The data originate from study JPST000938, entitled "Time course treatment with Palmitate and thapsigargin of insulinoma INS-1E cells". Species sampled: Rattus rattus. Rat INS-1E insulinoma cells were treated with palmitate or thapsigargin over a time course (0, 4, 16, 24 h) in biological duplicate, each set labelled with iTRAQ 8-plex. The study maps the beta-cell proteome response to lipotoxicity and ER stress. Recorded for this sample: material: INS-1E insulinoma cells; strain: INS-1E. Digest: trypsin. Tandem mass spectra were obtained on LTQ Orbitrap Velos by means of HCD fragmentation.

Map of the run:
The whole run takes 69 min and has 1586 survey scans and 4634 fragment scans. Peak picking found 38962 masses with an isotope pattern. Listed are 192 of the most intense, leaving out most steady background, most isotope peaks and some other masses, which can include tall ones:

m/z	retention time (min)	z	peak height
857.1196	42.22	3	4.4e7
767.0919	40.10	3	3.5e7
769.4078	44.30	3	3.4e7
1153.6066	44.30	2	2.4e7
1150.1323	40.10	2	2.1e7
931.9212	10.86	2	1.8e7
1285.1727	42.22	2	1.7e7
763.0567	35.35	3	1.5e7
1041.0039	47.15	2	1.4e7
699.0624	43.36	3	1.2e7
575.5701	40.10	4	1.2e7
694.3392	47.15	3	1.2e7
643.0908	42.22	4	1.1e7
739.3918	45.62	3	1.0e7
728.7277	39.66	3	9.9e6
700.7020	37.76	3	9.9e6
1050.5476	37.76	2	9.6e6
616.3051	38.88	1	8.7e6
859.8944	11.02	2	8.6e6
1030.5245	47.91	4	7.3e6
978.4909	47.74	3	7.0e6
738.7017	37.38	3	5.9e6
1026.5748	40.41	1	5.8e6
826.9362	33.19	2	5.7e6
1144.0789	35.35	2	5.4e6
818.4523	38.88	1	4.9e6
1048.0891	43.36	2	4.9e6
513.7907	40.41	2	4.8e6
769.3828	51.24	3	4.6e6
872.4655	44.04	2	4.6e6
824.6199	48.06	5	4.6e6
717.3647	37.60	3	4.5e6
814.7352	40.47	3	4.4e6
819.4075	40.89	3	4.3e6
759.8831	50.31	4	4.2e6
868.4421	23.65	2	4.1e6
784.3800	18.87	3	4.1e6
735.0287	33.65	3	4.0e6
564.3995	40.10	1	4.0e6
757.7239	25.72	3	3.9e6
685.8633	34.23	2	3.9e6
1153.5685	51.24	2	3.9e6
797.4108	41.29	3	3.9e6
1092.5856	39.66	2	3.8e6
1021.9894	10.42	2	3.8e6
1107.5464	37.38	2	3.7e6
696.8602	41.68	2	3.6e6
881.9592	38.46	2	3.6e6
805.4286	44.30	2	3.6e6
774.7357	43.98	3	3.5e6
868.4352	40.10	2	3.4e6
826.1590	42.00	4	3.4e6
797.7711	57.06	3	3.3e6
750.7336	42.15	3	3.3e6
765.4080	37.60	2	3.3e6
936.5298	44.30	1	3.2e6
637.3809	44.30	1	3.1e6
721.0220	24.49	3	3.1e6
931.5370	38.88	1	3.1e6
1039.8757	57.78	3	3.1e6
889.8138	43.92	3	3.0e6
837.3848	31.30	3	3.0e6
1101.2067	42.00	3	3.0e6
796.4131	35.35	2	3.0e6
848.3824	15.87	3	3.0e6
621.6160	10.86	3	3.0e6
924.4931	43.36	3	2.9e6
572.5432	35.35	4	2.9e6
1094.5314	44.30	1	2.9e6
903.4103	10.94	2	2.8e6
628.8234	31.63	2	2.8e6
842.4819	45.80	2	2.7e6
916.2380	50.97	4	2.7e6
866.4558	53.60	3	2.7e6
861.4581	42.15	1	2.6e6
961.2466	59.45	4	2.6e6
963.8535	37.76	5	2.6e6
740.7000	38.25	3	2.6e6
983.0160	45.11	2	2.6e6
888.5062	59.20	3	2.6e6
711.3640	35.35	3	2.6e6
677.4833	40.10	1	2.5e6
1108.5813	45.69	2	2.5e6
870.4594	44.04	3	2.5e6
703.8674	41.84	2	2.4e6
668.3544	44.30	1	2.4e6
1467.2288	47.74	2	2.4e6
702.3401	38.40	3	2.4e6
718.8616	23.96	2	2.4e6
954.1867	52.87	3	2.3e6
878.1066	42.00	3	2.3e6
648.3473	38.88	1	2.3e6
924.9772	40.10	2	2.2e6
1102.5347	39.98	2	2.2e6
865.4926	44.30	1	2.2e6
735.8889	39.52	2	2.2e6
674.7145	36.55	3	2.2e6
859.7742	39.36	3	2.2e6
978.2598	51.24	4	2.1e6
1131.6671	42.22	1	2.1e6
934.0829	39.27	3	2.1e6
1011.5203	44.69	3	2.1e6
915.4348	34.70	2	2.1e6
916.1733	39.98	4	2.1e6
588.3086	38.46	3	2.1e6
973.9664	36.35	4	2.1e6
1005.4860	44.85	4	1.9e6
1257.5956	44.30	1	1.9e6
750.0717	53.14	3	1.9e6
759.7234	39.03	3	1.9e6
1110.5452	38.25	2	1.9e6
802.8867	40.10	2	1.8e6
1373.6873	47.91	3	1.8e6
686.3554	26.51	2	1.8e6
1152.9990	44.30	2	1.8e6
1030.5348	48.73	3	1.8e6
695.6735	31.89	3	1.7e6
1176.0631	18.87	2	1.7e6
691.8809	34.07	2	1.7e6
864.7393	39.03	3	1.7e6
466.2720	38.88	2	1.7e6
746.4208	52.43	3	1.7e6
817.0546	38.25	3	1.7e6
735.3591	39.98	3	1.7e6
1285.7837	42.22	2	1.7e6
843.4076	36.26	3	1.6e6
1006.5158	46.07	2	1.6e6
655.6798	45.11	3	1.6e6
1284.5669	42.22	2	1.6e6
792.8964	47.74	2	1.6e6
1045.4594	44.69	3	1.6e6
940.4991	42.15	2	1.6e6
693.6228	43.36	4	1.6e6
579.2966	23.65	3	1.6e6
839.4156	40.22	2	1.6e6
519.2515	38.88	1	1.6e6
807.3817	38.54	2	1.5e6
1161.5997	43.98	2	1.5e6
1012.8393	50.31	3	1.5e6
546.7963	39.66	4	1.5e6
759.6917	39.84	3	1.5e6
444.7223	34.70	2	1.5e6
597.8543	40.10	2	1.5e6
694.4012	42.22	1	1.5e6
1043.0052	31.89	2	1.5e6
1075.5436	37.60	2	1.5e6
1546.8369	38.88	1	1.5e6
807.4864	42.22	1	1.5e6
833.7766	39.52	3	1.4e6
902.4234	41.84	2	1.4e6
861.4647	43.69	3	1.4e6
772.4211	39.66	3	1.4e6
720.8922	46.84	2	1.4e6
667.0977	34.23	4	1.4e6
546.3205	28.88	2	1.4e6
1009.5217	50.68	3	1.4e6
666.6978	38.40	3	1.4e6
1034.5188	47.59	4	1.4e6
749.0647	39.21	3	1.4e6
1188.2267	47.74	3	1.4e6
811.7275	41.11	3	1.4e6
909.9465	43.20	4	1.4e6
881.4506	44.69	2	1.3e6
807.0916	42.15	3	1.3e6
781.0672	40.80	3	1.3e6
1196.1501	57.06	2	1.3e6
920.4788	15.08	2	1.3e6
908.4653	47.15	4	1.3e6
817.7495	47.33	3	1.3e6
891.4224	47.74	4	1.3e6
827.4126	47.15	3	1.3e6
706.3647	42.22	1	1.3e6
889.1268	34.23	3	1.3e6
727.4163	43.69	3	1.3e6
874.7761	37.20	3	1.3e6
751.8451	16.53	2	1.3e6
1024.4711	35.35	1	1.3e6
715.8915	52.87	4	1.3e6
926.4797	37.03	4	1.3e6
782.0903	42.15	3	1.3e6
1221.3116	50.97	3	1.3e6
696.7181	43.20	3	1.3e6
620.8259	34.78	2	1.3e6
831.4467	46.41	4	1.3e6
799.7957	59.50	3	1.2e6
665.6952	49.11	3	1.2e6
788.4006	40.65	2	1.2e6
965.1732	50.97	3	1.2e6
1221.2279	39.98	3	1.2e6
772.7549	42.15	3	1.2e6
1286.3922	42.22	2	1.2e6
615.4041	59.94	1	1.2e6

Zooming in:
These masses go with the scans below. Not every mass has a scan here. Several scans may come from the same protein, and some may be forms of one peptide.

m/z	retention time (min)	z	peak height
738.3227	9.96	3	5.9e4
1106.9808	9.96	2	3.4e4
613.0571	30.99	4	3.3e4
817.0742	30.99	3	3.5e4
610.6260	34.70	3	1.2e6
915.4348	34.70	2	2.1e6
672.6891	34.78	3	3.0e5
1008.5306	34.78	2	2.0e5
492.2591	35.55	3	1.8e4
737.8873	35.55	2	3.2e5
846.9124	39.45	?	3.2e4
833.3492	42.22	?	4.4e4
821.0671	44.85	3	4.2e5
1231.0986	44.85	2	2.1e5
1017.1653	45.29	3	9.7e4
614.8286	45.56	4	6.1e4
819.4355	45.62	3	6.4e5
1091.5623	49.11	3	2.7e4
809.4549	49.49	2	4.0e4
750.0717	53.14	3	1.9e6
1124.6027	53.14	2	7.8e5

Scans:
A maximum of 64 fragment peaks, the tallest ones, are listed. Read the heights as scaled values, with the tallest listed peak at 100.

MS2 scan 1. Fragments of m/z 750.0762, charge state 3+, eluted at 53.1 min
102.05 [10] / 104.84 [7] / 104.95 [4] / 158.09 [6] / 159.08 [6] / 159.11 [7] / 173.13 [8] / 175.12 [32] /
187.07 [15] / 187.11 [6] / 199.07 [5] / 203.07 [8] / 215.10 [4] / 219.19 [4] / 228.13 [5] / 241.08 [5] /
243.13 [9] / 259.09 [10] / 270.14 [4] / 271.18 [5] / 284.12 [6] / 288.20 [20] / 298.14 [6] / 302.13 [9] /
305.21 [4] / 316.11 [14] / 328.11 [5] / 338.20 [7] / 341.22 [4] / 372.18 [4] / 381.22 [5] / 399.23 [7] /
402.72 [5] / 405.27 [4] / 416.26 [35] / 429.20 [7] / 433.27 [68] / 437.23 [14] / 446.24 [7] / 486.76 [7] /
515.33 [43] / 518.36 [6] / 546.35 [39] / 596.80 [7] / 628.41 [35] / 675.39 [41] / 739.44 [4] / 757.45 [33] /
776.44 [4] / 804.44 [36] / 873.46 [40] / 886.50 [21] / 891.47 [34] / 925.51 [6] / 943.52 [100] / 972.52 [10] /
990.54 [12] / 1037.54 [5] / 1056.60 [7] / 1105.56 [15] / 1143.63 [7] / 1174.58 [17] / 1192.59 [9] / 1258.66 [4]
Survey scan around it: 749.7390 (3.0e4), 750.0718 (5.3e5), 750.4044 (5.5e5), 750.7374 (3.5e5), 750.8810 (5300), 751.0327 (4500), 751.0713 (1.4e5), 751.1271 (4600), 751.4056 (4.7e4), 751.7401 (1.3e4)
Peak annotations:
y1: 175.12
y2: 288.20
y3: 416.26
y4: 515.33
y5: 628.41
y6: 757.45
y7: 886.50
y8: 943.52
y9: 1056.60
y10: 1143.63
y11: 1258.66
b1: 433.27
b2: 546.35
b3: 675.39
b4: 804.44
b5: 891.47
b6: 990.54
b7: 1105.56
b8: 1192.59
y1-NH3: 158.09
y2-NH3: 271.18
y3-NH3: 399.23
y6-H2O: 739.44
y8-H2O: 925.51
b5-H2O: 873.46
b6-H2O: 972.52
b8-H2O: 1174.58
a1: 405.27
a2: 518.36
a4: 776.44
int. GE-CO: 159.08
int. SV-CO: 159.11
int. GE: 187.07
int. SV: 187.11
int. DS: 203.07
int. VD: 215.10
int. VQ: 228.13
int. EE-H2O: 241.08
int. LE: 243.13
int. EE: 259.09
int. SVD-H2O: 284.12
int. SVD: 302.13
int. GEE: 316.11
int. LVQ: 341.22
int. LEE: 372.18
int. LGEE: 429.20
E immonium: 102.05
intact tag: 305.21
Match: [iTRAQ8plex]-QLEESVDSLGEELVQLR (0.90)
Source protein: Kinesin-1 heavy chain (Kif5b, Q2PQA9, Rattus norvegicus)

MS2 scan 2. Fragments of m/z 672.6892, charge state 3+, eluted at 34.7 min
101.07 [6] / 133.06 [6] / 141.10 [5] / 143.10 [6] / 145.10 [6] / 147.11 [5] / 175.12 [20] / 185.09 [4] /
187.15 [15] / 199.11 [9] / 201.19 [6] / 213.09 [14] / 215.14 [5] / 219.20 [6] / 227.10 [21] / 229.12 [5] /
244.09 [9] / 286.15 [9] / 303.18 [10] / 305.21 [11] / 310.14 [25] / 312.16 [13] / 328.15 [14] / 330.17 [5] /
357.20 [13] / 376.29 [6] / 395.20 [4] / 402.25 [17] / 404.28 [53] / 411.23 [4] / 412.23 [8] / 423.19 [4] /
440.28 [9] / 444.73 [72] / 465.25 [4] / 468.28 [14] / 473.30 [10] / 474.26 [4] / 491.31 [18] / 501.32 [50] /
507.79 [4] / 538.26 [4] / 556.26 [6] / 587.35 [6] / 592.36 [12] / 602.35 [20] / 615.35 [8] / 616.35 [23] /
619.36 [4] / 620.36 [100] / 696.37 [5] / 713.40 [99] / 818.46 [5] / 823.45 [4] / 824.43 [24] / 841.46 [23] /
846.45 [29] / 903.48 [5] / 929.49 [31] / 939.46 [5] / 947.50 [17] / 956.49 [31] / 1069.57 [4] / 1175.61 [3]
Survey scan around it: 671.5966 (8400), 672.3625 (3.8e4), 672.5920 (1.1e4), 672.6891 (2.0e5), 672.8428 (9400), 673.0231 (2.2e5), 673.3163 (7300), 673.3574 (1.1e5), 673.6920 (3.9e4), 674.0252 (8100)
Peak annotations:
y1: 175.12
y2: 303.18
y3: 402.25
y4: 501.32
y5: 616.35
y6: 713.40
y6(2+): 357.20
y7: 841.46
y8: 956.49
y9: 1069.57
b1: 404.28
b2: 491.31
b3: 620.36
b5: 846.45
b6: 947.50
b8: 1175.61
y2-NH3: 286.15
y6-NH3: 696.37
y7-H2O: 823.45
y7-NH3: 824.43
y7-H2O(2+): 412.23
y8-NH3: 939.46
b2-H2O: 473.30
b3-H2O: 602.35
b6-H2O: 929.49
a1: 376.29
a3: 592.36
a5: 818.46
int. PD-CO: 185.09
int. TI-CO: 187.15
int. EP-CO: 199.11
int. PD: 213.09
int. TI: 215.14
int. EP: 227.10
int. ID: 229.12
int. DQ: 244.09
int. PET-H2O: 310.14
int. PDV: 312.16
int. PET: 328.15
int. TID: 330.17
int. PDVV: 411.23
int. PETID: 556.26
Q immonium: 101.07
intact tag: 305.21
Match: [iTRAQ8plex]-VSEPETIDQPDVVQR (0.99)
Source protein: ARFGEF family member 3 (Arfgef3, A0A8I5ZMK5, Rattus norvegicus)

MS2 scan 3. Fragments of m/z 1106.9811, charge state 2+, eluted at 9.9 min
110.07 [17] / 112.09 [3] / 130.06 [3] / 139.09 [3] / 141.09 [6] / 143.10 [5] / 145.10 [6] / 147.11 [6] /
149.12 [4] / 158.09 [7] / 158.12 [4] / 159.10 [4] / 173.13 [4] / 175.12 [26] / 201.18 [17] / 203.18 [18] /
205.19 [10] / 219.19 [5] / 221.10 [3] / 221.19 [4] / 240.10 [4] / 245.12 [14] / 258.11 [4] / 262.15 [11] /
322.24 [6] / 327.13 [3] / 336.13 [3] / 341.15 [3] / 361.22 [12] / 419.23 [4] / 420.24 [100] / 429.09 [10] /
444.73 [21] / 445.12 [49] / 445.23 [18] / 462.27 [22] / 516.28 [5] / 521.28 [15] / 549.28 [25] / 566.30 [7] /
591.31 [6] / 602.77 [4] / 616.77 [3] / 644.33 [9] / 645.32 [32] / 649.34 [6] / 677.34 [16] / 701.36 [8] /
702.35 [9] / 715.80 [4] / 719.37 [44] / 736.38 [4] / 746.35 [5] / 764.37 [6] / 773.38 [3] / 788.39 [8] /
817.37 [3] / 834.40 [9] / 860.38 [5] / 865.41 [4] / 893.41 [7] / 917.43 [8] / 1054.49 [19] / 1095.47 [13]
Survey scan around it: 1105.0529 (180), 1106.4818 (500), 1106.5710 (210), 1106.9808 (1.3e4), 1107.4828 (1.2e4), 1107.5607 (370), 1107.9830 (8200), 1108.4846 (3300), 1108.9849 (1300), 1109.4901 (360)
Peak annotations:
y1: 175.12
y2: 262.15
y3: 361.22
y4: 462.27
y5: 591.31
y6: 719.37
y7: 834.40
b1: 420.24
b2: 549.28
b3: 677.34
b4: 764.37
b5: 893.41
b7: 1095.47
b8(2+): 616.77
y1-NH3: 158.09
y2-NH3: 245.12
y4-NH3: 445.23
y6-H2O: 701.36
y6-NH3: 702.35
y7-NH3: 817.37
y8-CH4SO: 917.43
y9-CH4SO: 1054.49
b4-H2O: 746.35
a2: 521.28
a3: 649.34
a4: 736.38
a5: 865.41
int. EQ-H2O: 240.10
int. EQ: 258.11
H immonium: 110.07
R-NH3 immonium: 112.09
Match: [iTRAQ8plex]-DEQSESDHM[Oxidation]DQETVSR (0.99)
Source protein: Protein MON2 homolog (Mon2, D3ZCG3, Rattus norvegicus)

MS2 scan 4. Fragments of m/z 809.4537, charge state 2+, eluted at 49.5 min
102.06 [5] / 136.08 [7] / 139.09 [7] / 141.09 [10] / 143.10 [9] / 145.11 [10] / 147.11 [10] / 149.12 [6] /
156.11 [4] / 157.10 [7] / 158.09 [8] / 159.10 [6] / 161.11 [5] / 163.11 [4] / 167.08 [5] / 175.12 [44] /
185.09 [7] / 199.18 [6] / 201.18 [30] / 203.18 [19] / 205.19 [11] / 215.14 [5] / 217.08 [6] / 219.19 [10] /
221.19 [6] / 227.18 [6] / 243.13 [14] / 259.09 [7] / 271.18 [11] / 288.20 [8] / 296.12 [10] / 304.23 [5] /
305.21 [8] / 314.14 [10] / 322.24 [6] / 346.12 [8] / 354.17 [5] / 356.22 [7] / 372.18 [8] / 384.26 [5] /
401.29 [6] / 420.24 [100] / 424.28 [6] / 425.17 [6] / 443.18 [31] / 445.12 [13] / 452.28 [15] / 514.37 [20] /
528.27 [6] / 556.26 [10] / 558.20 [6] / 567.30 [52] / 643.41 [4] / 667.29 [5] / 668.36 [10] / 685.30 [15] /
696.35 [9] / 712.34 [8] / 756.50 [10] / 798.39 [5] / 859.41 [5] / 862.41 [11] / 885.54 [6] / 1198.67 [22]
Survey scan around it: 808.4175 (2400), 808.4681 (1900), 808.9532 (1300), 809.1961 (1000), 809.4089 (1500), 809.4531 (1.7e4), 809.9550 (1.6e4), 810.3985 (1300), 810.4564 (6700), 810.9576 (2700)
Peak annotations:
y1: 175.12
y2: 288.20
y3: 401.29
y4: 514.37
y5: 643.41
y6: 756.50
y7: 885.54
y10: 1198.67
b1: 420.24
b5: 862.41
y1-NH3: 158.09
y2-NH3: 271.18
y3-NH3: 384.26
int. PSE-H2O: 296.12
int. PSE: 314.14
int. SEE: 346.12
int. EEI-H2O: 354.17
int. IEI: 356.22
int. EEI: 372.18
int. PSEE: 443.18
int. PSEEI: 556.26
int. PSEEIE: 685.30
E immonium: 102.06
intact tag: 305.21
Match: [iTRAQ8plex]-DPSEEIEILLR (0.99)
Source protein: Ribosomal protein S6 kinase alpha-1 (Rps6ka1, Q63531, Rattus norvegicus)

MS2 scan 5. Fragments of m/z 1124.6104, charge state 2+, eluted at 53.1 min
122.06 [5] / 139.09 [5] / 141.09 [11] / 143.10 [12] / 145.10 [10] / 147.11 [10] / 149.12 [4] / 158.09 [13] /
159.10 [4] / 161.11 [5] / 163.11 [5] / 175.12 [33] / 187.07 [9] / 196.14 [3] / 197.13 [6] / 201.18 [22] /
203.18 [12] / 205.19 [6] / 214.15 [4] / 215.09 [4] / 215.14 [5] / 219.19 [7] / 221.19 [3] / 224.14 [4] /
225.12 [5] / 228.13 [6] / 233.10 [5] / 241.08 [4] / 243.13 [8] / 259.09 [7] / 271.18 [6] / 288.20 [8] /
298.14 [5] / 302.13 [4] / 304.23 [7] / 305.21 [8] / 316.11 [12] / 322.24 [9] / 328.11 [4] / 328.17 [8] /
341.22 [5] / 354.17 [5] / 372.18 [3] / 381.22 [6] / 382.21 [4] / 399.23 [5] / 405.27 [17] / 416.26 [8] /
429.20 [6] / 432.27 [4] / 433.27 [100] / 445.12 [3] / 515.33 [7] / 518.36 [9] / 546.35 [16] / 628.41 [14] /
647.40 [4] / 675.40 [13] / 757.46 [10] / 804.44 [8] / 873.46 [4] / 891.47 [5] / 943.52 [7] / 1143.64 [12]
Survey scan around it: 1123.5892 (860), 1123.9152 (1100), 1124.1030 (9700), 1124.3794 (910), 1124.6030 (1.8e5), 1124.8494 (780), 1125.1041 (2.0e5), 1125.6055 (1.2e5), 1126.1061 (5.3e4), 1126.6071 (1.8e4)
The same neutral mass as scan 1, at another charge and at about the same time. Shared peaks include scan 1's y1, y2, y3, y4, y5, y6, y8 and y10.
Peak annotations:
y1: 175.12
y2: 288.20
y3: 416.26
y4: 515.33
y5: 628.41
y6: 757.46
y8: 943.52
y10: 1143.64
b1: 433.27
b2: 546.35
b3: 675.40
b4: 804.44
b5: 891.47
y1-NH3: 158.09
y2-NH3: 271.18
y3-NH3: 399.23
b5-H2O: 873.46
a1: 405.27
a2: 518.36
a3: 647.40
int. GE: 187.07
int. LE-CO: 215.14
int. LE-H2O: 225.12
int. VQ: 228.13
int. EE-H2O: 241.08
int. LE: 243.13
int. EE: 259.09
int. SVD: 302.13
int. GEE: 316.11
int. LVQ: 341.22
int. LEE-H2O: 354.17
int. LEE: 372.18
int. LGEE: 429.20
intact tag: 305.21
Match: [iTRAQ8plex]-QLEESVDSLGEELVQLR (0.90)
Source protein: Kinesin-1 heavy chain (Kif5b, Q2PQA9, Rattus norvegicus)

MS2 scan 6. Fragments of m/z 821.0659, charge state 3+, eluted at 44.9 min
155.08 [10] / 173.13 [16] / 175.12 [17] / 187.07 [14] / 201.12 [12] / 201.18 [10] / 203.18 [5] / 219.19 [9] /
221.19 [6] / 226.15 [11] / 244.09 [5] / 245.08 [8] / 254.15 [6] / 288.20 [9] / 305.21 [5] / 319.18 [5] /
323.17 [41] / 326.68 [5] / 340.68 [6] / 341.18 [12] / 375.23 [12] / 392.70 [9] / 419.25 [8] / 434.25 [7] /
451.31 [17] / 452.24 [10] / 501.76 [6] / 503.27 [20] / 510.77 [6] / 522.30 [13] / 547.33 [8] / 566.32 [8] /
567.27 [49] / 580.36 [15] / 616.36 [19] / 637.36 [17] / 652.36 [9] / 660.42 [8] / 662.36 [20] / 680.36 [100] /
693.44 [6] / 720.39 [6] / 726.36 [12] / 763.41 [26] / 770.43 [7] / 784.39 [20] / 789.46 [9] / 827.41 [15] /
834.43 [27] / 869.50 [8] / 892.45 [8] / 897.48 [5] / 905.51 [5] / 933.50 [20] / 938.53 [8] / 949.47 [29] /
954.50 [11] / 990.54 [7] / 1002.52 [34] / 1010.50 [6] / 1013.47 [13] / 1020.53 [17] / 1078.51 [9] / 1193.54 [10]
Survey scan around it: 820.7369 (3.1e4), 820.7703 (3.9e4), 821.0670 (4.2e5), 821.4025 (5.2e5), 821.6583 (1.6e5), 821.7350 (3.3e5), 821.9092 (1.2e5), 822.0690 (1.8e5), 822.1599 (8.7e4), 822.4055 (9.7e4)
Peak annotations:
y1: 175.12
y2: 288.20
y3: 375.23
y4: 522.30
y6: 726.36
y7: 827.41
y9: 1013.47
b1: 452.24
b2: 567.27
b3: 680.36
b5: 834.43
b6: 933.50
b7: 1020.53
y6-CH4SO: 662.36
y7-CH4SO: 763.41
y8-CH4SO: 892.45
y9-CH4SO: 949.47
y10-CH4SO: 1078.51
y11-CH4SO: 1193.54
b2-CH4SO: 503.27
b3-CH4SO: 616.36
b5-CH4SO: 770.43
b6-CH4SO: 869.50
b7-H2O: 1002.52
a3: 652.36
a6: 905.51
int. PG: 155.08
int. SI-CO: 173.13
int. AD: 187.07
int. SI: 201.12
int. DE: 245.08
int. PGV: 254.15
int. PGVS: 341.18
intact tag: 305.21
Match: [iTRAQ8plex]-M[Oxidation]DLPGVSIADEGETGM[Oxidation]FSLR (0.99)
Source protein: pre-rRNA 2'-O-ribose RNA methyltransferase FTSJ3 (Ftsj3, Q5RJT2, Rattus norvegicus)

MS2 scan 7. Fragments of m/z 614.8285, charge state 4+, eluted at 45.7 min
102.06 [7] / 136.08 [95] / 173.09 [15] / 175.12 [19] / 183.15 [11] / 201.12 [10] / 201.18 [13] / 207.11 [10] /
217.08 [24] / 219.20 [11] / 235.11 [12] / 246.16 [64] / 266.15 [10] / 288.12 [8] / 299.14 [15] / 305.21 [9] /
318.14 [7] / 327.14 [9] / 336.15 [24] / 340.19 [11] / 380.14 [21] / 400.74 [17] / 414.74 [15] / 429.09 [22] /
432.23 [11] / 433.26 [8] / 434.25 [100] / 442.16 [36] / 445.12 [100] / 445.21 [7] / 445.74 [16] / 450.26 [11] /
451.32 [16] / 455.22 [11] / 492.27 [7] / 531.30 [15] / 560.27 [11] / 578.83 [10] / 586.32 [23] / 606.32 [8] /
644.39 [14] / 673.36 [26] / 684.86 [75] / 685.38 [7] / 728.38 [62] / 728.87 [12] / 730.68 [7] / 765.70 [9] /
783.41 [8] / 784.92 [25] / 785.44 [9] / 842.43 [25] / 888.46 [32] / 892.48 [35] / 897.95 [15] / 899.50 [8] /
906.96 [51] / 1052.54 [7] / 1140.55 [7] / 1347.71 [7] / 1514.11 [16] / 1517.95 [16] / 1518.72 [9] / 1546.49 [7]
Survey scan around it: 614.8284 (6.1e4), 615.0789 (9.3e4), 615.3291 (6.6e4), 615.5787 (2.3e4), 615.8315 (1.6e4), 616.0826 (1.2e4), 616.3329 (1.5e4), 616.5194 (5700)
Peak annotations:
y1: 175.12
y2: 246.16
y4: 432.23
y5: 560.27
y6: 673.36
y10(2+): 578.83
y12(2+): 684.86
y13(2+): 728.38
y14(2+): 784.92
y15(2+): 842.43
y16(2+): 906.96
b1: 434.25
b2: 531.30
b3: 644.39
b5: 888.46
b10(2+): 728.87
b13(2+): 892.48
y9-NH3(2+): 492.27
y16-H2O(2+): 897.95
int. LS: 201.12
int. PIE: 340.19
int. PIED: 455.22
E immonium: 102.06
intact tag: 305.21
Match: [iTRAQ8plex]-EPIEDLSPDRVLDLQADAR (0.99)
Source protein: Endoplasmic reticulum transmembrane helix translocase (Atp13a1, A6KAB6, Rattus norvegicus)

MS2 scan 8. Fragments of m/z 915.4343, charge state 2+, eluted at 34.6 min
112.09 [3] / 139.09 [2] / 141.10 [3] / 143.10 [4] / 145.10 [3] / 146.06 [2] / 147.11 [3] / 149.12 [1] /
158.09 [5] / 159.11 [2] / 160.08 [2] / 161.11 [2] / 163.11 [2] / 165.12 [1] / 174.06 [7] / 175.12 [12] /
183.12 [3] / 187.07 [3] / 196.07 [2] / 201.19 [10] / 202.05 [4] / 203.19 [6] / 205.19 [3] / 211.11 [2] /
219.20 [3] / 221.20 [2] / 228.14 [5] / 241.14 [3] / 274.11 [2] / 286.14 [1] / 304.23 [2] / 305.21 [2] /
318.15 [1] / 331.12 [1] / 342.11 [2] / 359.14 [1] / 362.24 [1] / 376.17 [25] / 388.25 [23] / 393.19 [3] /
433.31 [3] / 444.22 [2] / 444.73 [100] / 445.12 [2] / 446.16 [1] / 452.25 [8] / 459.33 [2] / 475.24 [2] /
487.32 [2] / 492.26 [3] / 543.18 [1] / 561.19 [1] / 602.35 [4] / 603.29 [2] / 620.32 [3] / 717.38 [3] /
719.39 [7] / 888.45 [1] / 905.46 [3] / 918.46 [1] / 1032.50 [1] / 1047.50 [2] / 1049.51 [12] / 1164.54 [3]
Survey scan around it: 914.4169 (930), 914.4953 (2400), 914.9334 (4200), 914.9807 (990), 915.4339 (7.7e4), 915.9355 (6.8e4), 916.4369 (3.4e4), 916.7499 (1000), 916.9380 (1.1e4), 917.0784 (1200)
Peak annotations:
y1: 175.12
y2: 393.19
y3: 492.26
y4: 620.32
y5: 719.39
y7: 905.46
y9: 1049.51
y10: 1164.54
b1: 452.25
y1-NH3: 158.09
y2-NH3: 376.17
y3-NH3: 475.24
y4-NH3: 603.29
y7-H2O(2+): 444.22
b2-CH4SO: 487.32
b3-CH4SO: 602.35
b4-CH4SO: 717.38
b7-CH4SO: 918.46
b8-CH4SO: 1047.50
int. GE: 187.07
int. VQ: 228.14
int. SGE: 274.11
int. GEV: 286.14
int. VW[Dioxidation]: 318.15
int. GSGE: 331.12
R-NH3 immonium: 112.09
intact tag: 305.21
Match: [iTRAQ8plex]-M[Oxidation]VDDGSGEVQVW[Dioxidation]R (0.90)
Source protein: Villin-1 (Vil1, A6JVU7, Rattus norvegicus)

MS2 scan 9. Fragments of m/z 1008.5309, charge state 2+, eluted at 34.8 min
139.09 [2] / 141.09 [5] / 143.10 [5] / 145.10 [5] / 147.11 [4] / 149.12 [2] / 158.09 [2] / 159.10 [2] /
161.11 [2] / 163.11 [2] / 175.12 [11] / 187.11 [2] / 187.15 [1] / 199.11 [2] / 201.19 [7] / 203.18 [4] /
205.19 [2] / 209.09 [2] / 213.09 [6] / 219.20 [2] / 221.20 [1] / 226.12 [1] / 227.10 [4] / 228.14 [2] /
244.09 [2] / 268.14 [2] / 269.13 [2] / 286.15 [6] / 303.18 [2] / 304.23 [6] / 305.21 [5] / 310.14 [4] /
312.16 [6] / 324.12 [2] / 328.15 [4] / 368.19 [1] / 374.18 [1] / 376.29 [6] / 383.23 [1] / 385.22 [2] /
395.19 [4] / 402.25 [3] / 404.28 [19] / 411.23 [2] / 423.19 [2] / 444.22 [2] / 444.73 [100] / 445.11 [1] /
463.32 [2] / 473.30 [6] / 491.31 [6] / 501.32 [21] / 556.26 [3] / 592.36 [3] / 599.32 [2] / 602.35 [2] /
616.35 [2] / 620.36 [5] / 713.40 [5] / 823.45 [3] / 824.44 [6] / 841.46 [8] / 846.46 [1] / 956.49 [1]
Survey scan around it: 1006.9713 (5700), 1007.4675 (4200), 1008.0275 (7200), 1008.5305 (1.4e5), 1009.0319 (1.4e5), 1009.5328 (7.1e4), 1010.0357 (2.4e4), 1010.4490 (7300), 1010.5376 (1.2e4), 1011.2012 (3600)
Same neutral mass as scan 2, at another charge and at about the same time. The peaks in common include scan 2's y1, y2, y3, y4, y5, y6, y7 and y8.
Peak annotations:
y1: 175.12
y2: 303.18
y3: 402.25
y4: 501.32
y5: 616.35
y6: 713.40
y7: 841.46
y8: 956.49
b1: 404.28
b2: 491.31
b3: 620.36
b5: 846.46
y1-NH3: 158.09
y2-NH3: 286.15
y3-NH3: 385.22
y5-NH3: 599.32
y7-H2O: 823.45
y7-NH3: 824.44
b2-H2O: 473.30
b3-H2O: 602.35
a1: 376.29
a2: 463.32
a3: 592.36
int. PET-H2O: 310.14
int. PDV: 312.16
int. PET: 328.15
int. PDVV: 411.23
int. PETID: 556.26
intact tag: 305.21
Match: [iTRAQ8plex]-VSEPETIDQPDVVQR (0.99)
Source protein: ARFGEF family member 3 (Arfgef3, A0A8I5ZMK5, Rattus norvegicus)

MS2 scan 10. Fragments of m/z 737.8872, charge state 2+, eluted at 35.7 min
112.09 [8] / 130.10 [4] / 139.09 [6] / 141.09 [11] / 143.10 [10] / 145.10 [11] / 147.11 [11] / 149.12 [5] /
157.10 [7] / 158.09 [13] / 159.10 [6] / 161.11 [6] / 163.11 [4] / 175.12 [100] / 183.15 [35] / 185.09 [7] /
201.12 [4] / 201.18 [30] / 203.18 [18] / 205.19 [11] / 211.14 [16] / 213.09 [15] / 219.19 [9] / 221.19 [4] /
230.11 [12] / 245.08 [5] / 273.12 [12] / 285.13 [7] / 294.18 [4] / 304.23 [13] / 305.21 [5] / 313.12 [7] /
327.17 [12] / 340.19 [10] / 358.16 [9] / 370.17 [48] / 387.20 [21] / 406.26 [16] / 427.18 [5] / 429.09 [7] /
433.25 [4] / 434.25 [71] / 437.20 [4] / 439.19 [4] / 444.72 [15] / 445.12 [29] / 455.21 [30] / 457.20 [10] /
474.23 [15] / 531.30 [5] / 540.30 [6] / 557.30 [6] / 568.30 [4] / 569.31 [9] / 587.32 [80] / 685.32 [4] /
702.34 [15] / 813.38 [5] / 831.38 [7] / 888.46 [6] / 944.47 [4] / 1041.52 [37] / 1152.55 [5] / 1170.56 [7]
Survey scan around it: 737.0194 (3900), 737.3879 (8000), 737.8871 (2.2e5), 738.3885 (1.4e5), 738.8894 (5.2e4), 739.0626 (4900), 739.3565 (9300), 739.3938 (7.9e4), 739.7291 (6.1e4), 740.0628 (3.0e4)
Compared with scan 7, this peptide measures about 981.53 Da lighter. The peaks in common include that scan's b1, b2, b5 and y1.
Peak annotations:
y1: 175.12
y3: 387.20
y4: 474.23
y5: 587.32
y6: 702.34
y7: 831.38
y8: 944.47
y9: 1041.52
b1: 434.25
b2: 531.30
b5: 888.46
y1-NH3: 158.09
y2-NH3: 273.12
y3-NH3: 370.17
y4-NH3: 457.20
y5-H2O: 569.31
y6-NH3: 685.32
y7-H2O: 813.38
a1: 406.26
int. SP-CO: 157.10
int. PI-CO: 183.15
int. SP: 185.09
int. LS: 201.12
int. PI: 211.14
int. PD: 213.09
int. ED: 245.08
int. PIE: 340.19
int. IED: 358.16
int. PIED: 455.21
int. PIEDL: 568.30
R-NH3 immonium: 112.09
intact tag: 305.21
Match: [iTRAQ8plex]-EPIEDLSPDR (0.99)
Source protein: Endoplasmic reticulum transmembrane helix translocase (Atp13a1, A6KAB6, Rattus norvegicus)

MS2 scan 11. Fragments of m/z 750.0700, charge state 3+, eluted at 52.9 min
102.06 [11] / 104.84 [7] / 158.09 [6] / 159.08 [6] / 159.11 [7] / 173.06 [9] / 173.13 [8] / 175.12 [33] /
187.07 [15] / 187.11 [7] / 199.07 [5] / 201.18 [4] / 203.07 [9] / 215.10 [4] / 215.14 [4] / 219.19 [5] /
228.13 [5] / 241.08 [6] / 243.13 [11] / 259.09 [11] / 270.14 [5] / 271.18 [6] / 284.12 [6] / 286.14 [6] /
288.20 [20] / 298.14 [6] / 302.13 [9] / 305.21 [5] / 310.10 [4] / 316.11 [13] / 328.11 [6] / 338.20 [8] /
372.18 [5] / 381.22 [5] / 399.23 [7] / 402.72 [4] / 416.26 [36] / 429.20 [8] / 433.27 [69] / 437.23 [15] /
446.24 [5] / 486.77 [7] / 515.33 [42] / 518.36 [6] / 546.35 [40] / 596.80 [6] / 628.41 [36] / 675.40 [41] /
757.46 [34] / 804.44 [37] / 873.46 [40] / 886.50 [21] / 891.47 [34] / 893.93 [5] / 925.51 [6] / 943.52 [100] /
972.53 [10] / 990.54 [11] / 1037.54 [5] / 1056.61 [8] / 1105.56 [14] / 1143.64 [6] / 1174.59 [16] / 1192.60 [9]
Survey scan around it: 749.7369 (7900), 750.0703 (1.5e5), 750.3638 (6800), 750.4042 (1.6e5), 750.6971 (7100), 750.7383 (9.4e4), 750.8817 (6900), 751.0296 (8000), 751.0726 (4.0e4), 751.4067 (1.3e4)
The same neutral mass as scan 5, in a different charge state and at about the same time. Recurring here: scan 5's y1, y2, y3, y4, y5, y6, y8 and y10.
Peak annotations:
y1: 175.12
y2: 288.20
y3: 416.26
y4: 515.33
y5: 628.41
y6: 757.46
y7: 886.50
y8: 943.52
y9: 1056.61
y10: 1143.64
b1: 433.27
b2: 546.35
b3: 675.40
b4: 804.44
b5: 891.47
b6: 990.54
b7: 1105.56
b8: 1192.60
y1-NH3: 158.09
y2-NH3: 271.18
y3-NH3: 399.23
y8-H2O: 925.51
b5-H2O: 873.46
b6-H2O: 972.53
b8-H2O: 1174.59
a2: 518.36
int. GE-CO: 159.08
int. SV-CO: 159.11
int. GE: 187.07
int. SV: 187.11
int. DS: 203.07
int. VD: 215.10
int. LE-CO: 215.14
int. VQ: 228.13
int. EE-H2O: 241.08
int. LE: 243.13
int. EE: 259.09
int. SVD-H2O: 284.12
int. SVD: 302.13
int. GEE: 316.11
int. LEE: 372.18
int. LGEE: 429.20
E immonium: 102.06
intact tag: 305.21
Match: [iTRAQ8plex]-QLEESVDSLGEELVQLR (0.99)
Source protein: Kinesin-1 heavy chain (Kif5b, Q2PQA9, Rattus norvegicus)

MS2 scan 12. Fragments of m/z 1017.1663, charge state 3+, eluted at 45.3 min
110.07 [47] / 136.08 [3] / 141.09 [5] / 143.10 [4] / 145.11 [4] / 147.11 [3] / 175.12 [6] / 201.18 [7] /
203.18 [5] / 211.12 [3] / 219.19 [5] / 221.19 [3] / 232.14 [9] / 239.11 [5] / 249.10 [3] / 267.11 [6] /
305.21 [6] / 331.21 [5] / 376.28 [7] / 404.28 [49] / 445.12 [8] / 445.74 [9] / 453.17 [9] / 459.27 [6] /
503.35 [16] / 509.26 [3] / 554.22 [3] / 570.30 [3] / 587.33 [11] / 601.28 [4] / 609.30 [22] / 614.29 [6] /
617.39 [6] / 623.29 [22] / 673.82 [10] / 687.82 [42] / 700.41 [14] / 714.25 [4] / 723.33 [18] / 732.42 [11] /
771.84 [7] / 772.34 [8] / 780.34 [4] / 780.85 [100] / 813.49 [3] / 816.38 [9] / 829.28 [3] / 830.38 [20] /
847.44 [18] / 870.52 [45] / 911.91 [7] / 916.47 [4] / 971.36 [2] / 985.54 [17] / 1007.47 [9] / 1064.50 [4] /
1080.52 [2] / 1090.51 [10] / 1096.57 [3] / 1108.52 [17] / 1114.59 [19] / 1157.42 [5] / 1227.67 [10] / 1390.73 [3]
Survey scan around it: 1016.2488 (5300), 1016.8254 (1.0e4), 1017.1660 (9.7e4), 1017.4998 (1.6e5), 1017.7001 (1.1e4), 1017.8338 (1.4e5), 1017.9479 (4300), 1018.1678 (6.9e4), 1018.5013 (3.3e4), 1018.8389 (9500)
Peak annotations:
y1: 175.12
y2: 232.14
y3: 331.21
y4: 459.27
y5: 587.33
y6: 700.41
y7: 813.49
y8: 870.52
y9: 985.54
y10: 1114.59
y11: 1227.67
y12: 1390.73
b1: 404.28
b2: 503.35
b3: 617.39
b4: 732.42
b5: 847.44
b6: 1007.47
b7: 1108.52
b8(2+): 623.29
b9(2+): 687.82
b10(2+): 723.33
b11(2+): 780.85
b12(2+): 830.38
b13(2+): 911.91
y5-NH3: 570.30
y10-H2O: 1096.57
b8-H2O(2+): 614.29
b11-H2O(2+): 771.84
b11-NH3(2+): 772.34
a1: 376.28
a7: 1080.52
int. TH-CO: 211.12
int. TH: 239.11
int. HE-H2O: 249.10
int. HE: 267.11
int. HEAD: 453.17
H immonium: 110.07
Y immonium: 136.08
intact tag: 305.21
Match: [iTRAQ8plex]-VVNDDC[Carbamidomethyl]THEADVYIEN[Deamidated]GIIQQVGR (0.99)
Source protein: Dihydropyrimidinase-related protein 5 (Dpysl5, Q9JHU0, Rattus norvegicus)

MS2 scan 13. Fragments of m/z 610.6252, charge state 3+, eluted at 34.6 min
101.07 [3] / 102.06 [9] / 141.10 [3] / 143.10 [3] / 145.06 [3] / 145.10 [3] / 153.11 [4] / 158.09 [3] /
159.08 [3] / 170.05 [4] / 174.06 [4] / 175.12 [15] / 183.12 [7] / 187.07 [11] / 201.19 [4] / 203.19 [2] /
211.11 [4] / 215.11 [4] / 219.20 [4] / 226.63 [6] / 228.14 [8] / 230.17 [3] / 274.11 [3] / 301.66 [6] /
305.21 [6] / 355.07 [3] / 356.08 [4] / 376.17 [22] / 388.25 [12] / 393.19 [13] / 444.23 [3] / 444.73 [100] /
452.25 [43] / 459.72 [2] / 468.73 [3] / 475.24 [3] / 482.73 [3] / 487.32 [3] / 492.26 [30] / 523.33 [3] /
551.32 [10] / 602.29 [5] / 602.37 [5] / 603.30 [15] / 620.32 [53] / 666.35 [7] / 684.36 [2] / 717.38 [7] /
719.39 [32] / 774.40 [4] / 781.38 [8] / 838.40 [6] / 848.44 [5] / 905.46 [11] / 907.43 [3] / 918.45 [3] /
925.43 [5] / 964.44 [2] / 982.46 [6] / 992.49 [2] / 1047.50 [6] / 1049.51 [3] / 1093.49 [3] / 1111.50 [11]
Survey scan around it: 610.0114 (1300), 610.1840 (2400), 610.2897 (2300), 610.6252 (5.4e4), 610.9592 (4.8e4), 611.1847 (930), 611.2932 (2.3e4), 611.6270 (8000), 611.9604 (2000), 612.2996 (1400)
The same neutral mass as scan 8, at another charge and at about the same time. The peaks in common include that scan's b1, y1, y2, y3, y4, y5, y7 and y9.
Peak annotations:
y1: 175.12
y2: 393.19
y3: 492.26
y4: 620.32
y5: 719.39
y6: 848.44
y7: 905.46
y8: 992.49
y9: 1049.51
b1: 452.25
b2: 551.32
b3: 666.35
b4: 781.38
b5: 838.40
b6: 925.43
b7: 982.46
b8: 1111.50
y1-NH3: 158.09
y2-NH3: 376.17
y3-NH3: 475.24
y4-NH3: 603.30
y7-H2O(2+): 444.23
b2-CH4SO: 487.32
b4-CH4SO: 717.38
b5-CH4SO: 774.40
b7-CH4SO: 918.45
b7-H2O: 964.44
b8-CH4SO: 1047.50
b8-H2O: 1093.49
a2: 523.33
int. GS: 145.06
int. GE-CO: 159.08
int. GE: 187.07
int. VD: 215.11
int. VQ: 228.14
int. SGE: 274.11
Q immonium: 101.07
E immonium: 102.06
intact tag: 305.21
Match: [iTRAQ8plex]-M[Oxidation]VDDGSGEVQVW[Dioxidation]R (0.90)
Source protein: Villin-1 (Vil1, A6JVU7, Rattus norvegicus)

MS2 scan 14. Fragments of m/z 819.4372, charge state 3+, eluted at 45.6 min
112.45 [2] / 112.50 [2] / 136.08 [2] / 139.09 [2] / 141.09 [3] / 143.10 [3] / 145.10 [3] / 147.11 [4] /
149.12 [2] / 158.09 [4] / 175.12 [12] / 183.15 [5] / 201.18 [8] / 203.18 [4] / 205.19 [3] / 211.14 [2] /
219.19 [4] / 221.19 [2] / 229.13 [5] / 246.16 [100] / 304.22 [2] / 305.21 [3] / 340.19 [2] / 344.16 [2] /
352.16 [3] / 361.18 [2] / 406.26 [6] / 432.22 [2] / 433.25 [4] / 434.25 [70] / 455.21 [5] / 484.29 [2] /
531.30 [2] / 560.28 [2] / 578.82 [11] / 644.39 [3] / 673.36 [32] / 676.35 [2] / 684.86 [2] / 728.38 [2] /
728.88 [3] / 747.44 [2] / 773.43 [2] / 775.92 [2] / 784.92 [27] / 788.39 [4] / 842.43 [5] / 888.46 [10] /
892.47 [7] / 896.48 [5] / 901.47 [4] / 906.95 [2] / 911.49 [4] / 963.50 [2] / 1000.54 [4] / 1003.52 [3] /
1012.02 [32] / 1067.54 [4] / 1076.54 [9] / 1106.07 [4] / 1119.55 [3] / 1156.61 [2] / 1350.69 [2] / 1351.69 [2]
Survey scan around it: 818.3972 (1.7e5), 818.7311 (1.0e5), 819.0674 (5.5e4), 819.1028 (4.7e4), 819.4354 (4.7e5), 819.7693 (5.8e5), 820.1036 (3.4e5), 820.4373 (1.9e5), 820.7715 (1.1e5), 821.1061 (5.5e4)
Same neutral mass as scan 7, at another charge and at about the same time. Recurring here: scan 7's y5, y6, y10(2+), y12(2+), y13(2+), y14(2+), y15(2+) and y16(2+).
Peak annotations:
y1: 175.12
y2: 246.16
y3: 361.18
y4: 432.22
y5: 560.28
y6: 673.36
y7: 788.39
y8: 901.47
y9: 1000.54
y10(2+): 578.82
y12(2+): 684.86
y13(2+): 728.38
y14(2+): 784.92
y15(2+): 842.43
y16(2+): 906.95
y17(2+): 963.50
y18(2+): 1012.02
b1: 434.25
b2: 531.30
b3: 644.39
b4: 773.43
b5: 888.46
b10(2+): 728.88
b13(2+): 892.47
b17(2+): 1106.07
y1-NH3: 158.09
y2-NH3: 229.13
y3-NH3: 344.16
y12-NH3: 1351.69
y12-NH3(2+): 676.35
y14-H2O(2+): 775.92
a1: 406.26
int. PI-CO: 183.15
int. PI: 211.14
int. PIE: 340.19
int. PIED: 455.21
int. DRVL: 484.29
intact tag: 305.21
Match: [iTRAQ8plex]-EPIEDLSPDRVLDLQADAR (0.99)
Source protein: Endoplasmic reticulum transmembrane helix translocase (Atp13a1, A6KAB6, Rattus norvegicus)

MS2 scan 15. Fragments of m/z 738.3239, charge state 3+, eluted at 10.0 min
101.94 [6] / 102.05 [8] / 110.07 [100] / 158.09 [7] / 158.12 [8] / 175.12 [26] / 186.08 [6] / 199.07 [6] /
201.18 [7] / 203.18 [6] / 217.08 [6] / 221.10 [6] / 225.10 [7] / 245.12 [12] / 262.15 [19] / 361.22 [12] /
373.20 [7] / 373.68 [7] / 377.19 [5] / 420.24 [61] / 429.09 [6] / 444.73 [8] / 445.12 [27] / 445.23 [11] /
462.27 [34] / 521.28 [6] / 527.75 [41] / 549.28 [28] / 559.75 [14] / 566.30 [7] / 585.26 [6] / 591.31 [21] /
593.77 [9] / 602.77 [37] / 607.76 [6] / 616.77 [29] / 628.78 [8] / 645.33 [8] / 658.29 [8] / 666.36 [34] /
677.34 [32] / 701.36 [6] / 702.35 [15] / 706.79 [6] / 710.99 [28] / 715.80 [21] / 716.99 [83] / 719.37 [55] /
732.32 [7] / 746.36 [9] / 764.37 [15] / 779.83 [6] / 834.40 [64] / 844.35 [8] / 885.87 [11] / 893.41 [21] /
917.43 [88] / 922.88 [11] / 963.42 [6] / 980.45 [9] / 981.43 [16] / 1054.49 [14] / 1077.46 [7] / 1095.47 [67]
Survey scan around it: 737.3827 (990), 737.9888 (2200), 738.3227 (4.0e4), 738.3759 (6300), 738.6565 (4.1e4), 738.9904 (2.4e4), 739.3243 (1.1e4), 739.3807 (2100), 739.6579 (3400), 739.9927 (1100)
Same neutral mass as scan 3, in a different charge state and at about the same time. The peaks in common include scan 3's b8(2+), y1, y2, y3, y4, y5, y6 and y7.
Peak annotations:
y1: 175.12
y2: 262.15
y3: 361.22
y4: 462.27
y5: 591.31
y6: 719.37
y7: 834.40
y8: 981.43
y9(2+): 559.75
b1: 420.24
b2: 549.28
b3: 677.34
b4: 764.37
b5: 893.41
b6: 980.45
b7: 1095.47
b8(2+): 616.77
y1-NH3: 158.09
y2-NH3: 245.12
y4-NH3: 445.23
y6-H2O: 701.36
y6-NH3: 702.35
y8-CH4SO: 917.43
y9-CH4SO: 1054.49
y9-CH4SO(2+): 527.75
b4-H2O: 746.36
b6-NH3: 963.42
b7-H2O: 1077.46
b8-H2O(2+): 607.76
a2: 521.28
p-CH4SO(3+): 716.99
p-H2O(3+): 732.32
int. SE-H2O: 199.07
int. SE: 217.08
E immonium: 102.05
H immonium: 110.07
Match: [iTRAQ8plex]-DEQSESDHM[Oxidation]DQETVSR (0.99)
Source protein: Protein MON2 homolog (Mon2, D3ZCG3, Rattus norvegicus)

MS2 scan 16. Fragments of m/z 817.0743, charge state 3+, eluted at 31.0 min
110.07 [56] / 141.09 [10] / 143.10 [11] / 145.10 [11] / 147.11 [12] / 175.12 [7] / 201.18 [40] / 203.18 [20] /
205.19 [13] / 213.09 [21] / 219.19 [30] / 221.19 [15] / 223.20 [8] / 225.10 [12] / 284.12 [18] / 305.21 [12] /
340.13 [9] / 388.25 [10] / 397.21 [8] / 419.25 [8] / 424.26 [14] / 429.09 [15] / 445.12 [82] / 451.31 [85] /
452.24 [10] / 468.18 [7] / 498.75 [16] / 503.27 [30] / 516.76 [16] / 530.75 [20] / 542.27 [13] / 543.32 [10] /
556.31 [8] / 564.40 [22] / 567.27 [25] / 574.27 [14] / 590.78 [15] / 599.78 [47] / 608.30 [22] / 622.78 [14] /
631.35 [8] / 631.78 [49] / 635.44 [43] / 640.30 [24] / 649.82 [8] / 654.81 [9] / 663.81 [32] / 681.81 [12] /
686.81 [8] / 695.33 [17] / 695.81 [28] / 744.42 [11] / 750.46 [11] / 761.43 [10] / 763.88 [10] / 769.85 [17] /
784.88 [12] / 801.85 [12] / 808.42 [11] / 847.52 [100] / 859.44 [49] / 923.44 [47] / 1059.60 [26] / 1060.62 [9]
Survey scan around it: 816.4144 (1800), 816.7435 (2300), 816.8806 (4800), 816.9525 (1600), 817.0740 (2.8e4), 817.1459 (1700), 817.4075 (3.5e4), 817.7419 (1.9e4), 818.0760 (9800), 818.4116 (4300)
Peak annotations:
y1: 451.31
y2: 564.40
y3: 635.44
y4: 750.46
y5: 847.52
y5(2+): 424.26
y7: 1059.60
b1: 452.24
b2: 567.27
b4: 695.33
b5: 808.42
b6: 923.44
b7(2+): 530.75
b8(2+): 574.27
b9(2+): 631.78
b10(2+): 695.81
b12(2+): 801.85
b2-CH4SO: 503.27
b5-CH4SO: 744.42
b6-CH4SO: 859.44
b9-H2O(2+): 622.78
b10-H2O(2+): 686.81
int. PD: 213.09
int. HS: 225.10
int. PDA: 284.12
int. DHS: 340.13
int. PDAI: 397.21
int. HSDQ: 468.18
H immonium: 110.07
intact tag: 305.21
y7 M+1: 1060.62
Match: [iTRAQ8plex]-M[Oxidation]N[Deamidated]GALDHSDQPDPDAIK[iTRAQ8plex] (0.99)
Source protein: CUGBP Elav-like family member 2 (Celf2, Q792H5, Rattus norvegicus)

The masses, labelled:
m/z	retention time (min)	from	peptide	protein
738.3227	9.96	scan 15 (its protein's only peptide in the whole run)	[iTRAQ8plex]-DEQSESDHM[Oxidation]DQETVSR	Mon2 (rests on one peptide)
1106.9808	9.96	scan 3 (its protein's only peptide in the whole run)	[iTRAQ8plex]-DEQSESDHM[Oxidation]DQETVSR	Mon2 (rests on one peptide)
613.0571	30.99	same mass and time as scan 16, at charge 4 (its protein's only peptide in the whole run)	[iTRAQ8plex]-M[Oxidation]N[Deamidated]GALDHSDQPDPDAIK[iTRAQ8plex]	Celf2 (rests on one peptide)
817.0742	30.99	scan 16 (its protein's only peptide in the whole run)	[iTRAQ8plex]-M[Oxidation]N[Deamidated]GALDHSDQPDPDAIK[iTRAQ8plex]	Celf2 (rests on one peptide)
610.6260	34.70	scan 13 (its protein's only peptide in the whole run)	[iTRAQ8plex]-M[Oxidation]VDDGSGEVQVW[Dioxidation]R	Vil1 (rests on one peptide)
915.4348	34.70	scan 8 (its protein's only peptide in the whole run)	[iTRAQ8plex]-M[Oxidation]VDDGSGEVQVW[Dioxidation]R	Vil1 (rests on one peptide)
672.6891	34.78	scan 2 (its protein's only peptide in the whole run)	[iTRAQ8plex]-VSEPETIDQPDVVQR	Arfgef3 (rests on one peptide)
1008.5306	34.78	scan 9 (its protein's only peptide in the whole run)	[iTRAQ8plex]-VSEPETIDQPDVVQR	Arfgef3 (rests on one peptide)
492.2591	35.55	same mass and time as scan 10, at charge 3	[iTRAQ8plex]-EPIEDLSPDR	Atp13a1
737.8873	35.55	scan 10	[iTRAQ8plex]-EPIEDLSPDR	Atp13a1
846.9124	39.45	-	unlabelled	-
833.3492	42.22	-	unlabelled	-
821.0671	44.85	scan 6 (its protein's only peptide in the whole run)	[iTRAQ8plex]-M[Oxidation]DLPGVSIADEGETGM[Oxidation]FSLR	Ftsj3 (rests on one peptide)
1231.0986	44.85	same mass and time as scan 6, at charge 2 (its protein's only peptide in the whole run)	[iTRAQ8plex]-M[Oxidation]DLPGVSIADEGETGM[Oxidation]FSLR	Ftsj3 (rests on one peptide)
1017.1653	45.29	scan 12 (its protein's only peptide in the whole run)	[iTRAQ8plex]-VVNDDC[Carbamidomethyl]THEADVYIEN[Deamidated]GIIQQVGR	Dpysl5 (rests on one peptide)
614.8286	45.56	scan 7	[iTRAQ8plex]-EPIEDLSPDRVLDLQADAR	Atp13a1
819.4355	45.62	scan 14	[iTRAQ8plex]-EPIEDLSPDRVLDLQADAR	Atp13a1
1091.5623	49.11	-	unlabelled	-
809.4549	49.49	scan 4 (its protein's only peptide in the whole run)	[iTRAQ8plex]-DPSEEIEILLR	Rps6ka1 (rests on one peptide)
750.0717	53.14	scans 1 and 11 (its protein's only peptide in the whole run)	[iTRAQ8plex]-QLEESVDSLGEELVQLR	Kif5b (rests on one peptide)
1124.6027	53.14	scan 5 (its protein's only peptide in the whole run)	[iTRAQ8plex]-QLEESVDSLGEELVQLR	Kif5b (rests on one peptide)

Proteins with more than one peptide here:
- Scans 7, 10 and 14: 2 peptides of Endoplasmic reticulum transmembrane helix translocase (Atp13a1, A6KAB6, Rattus norvegicus). These scans cover residues 356-374 of its 1197 residues.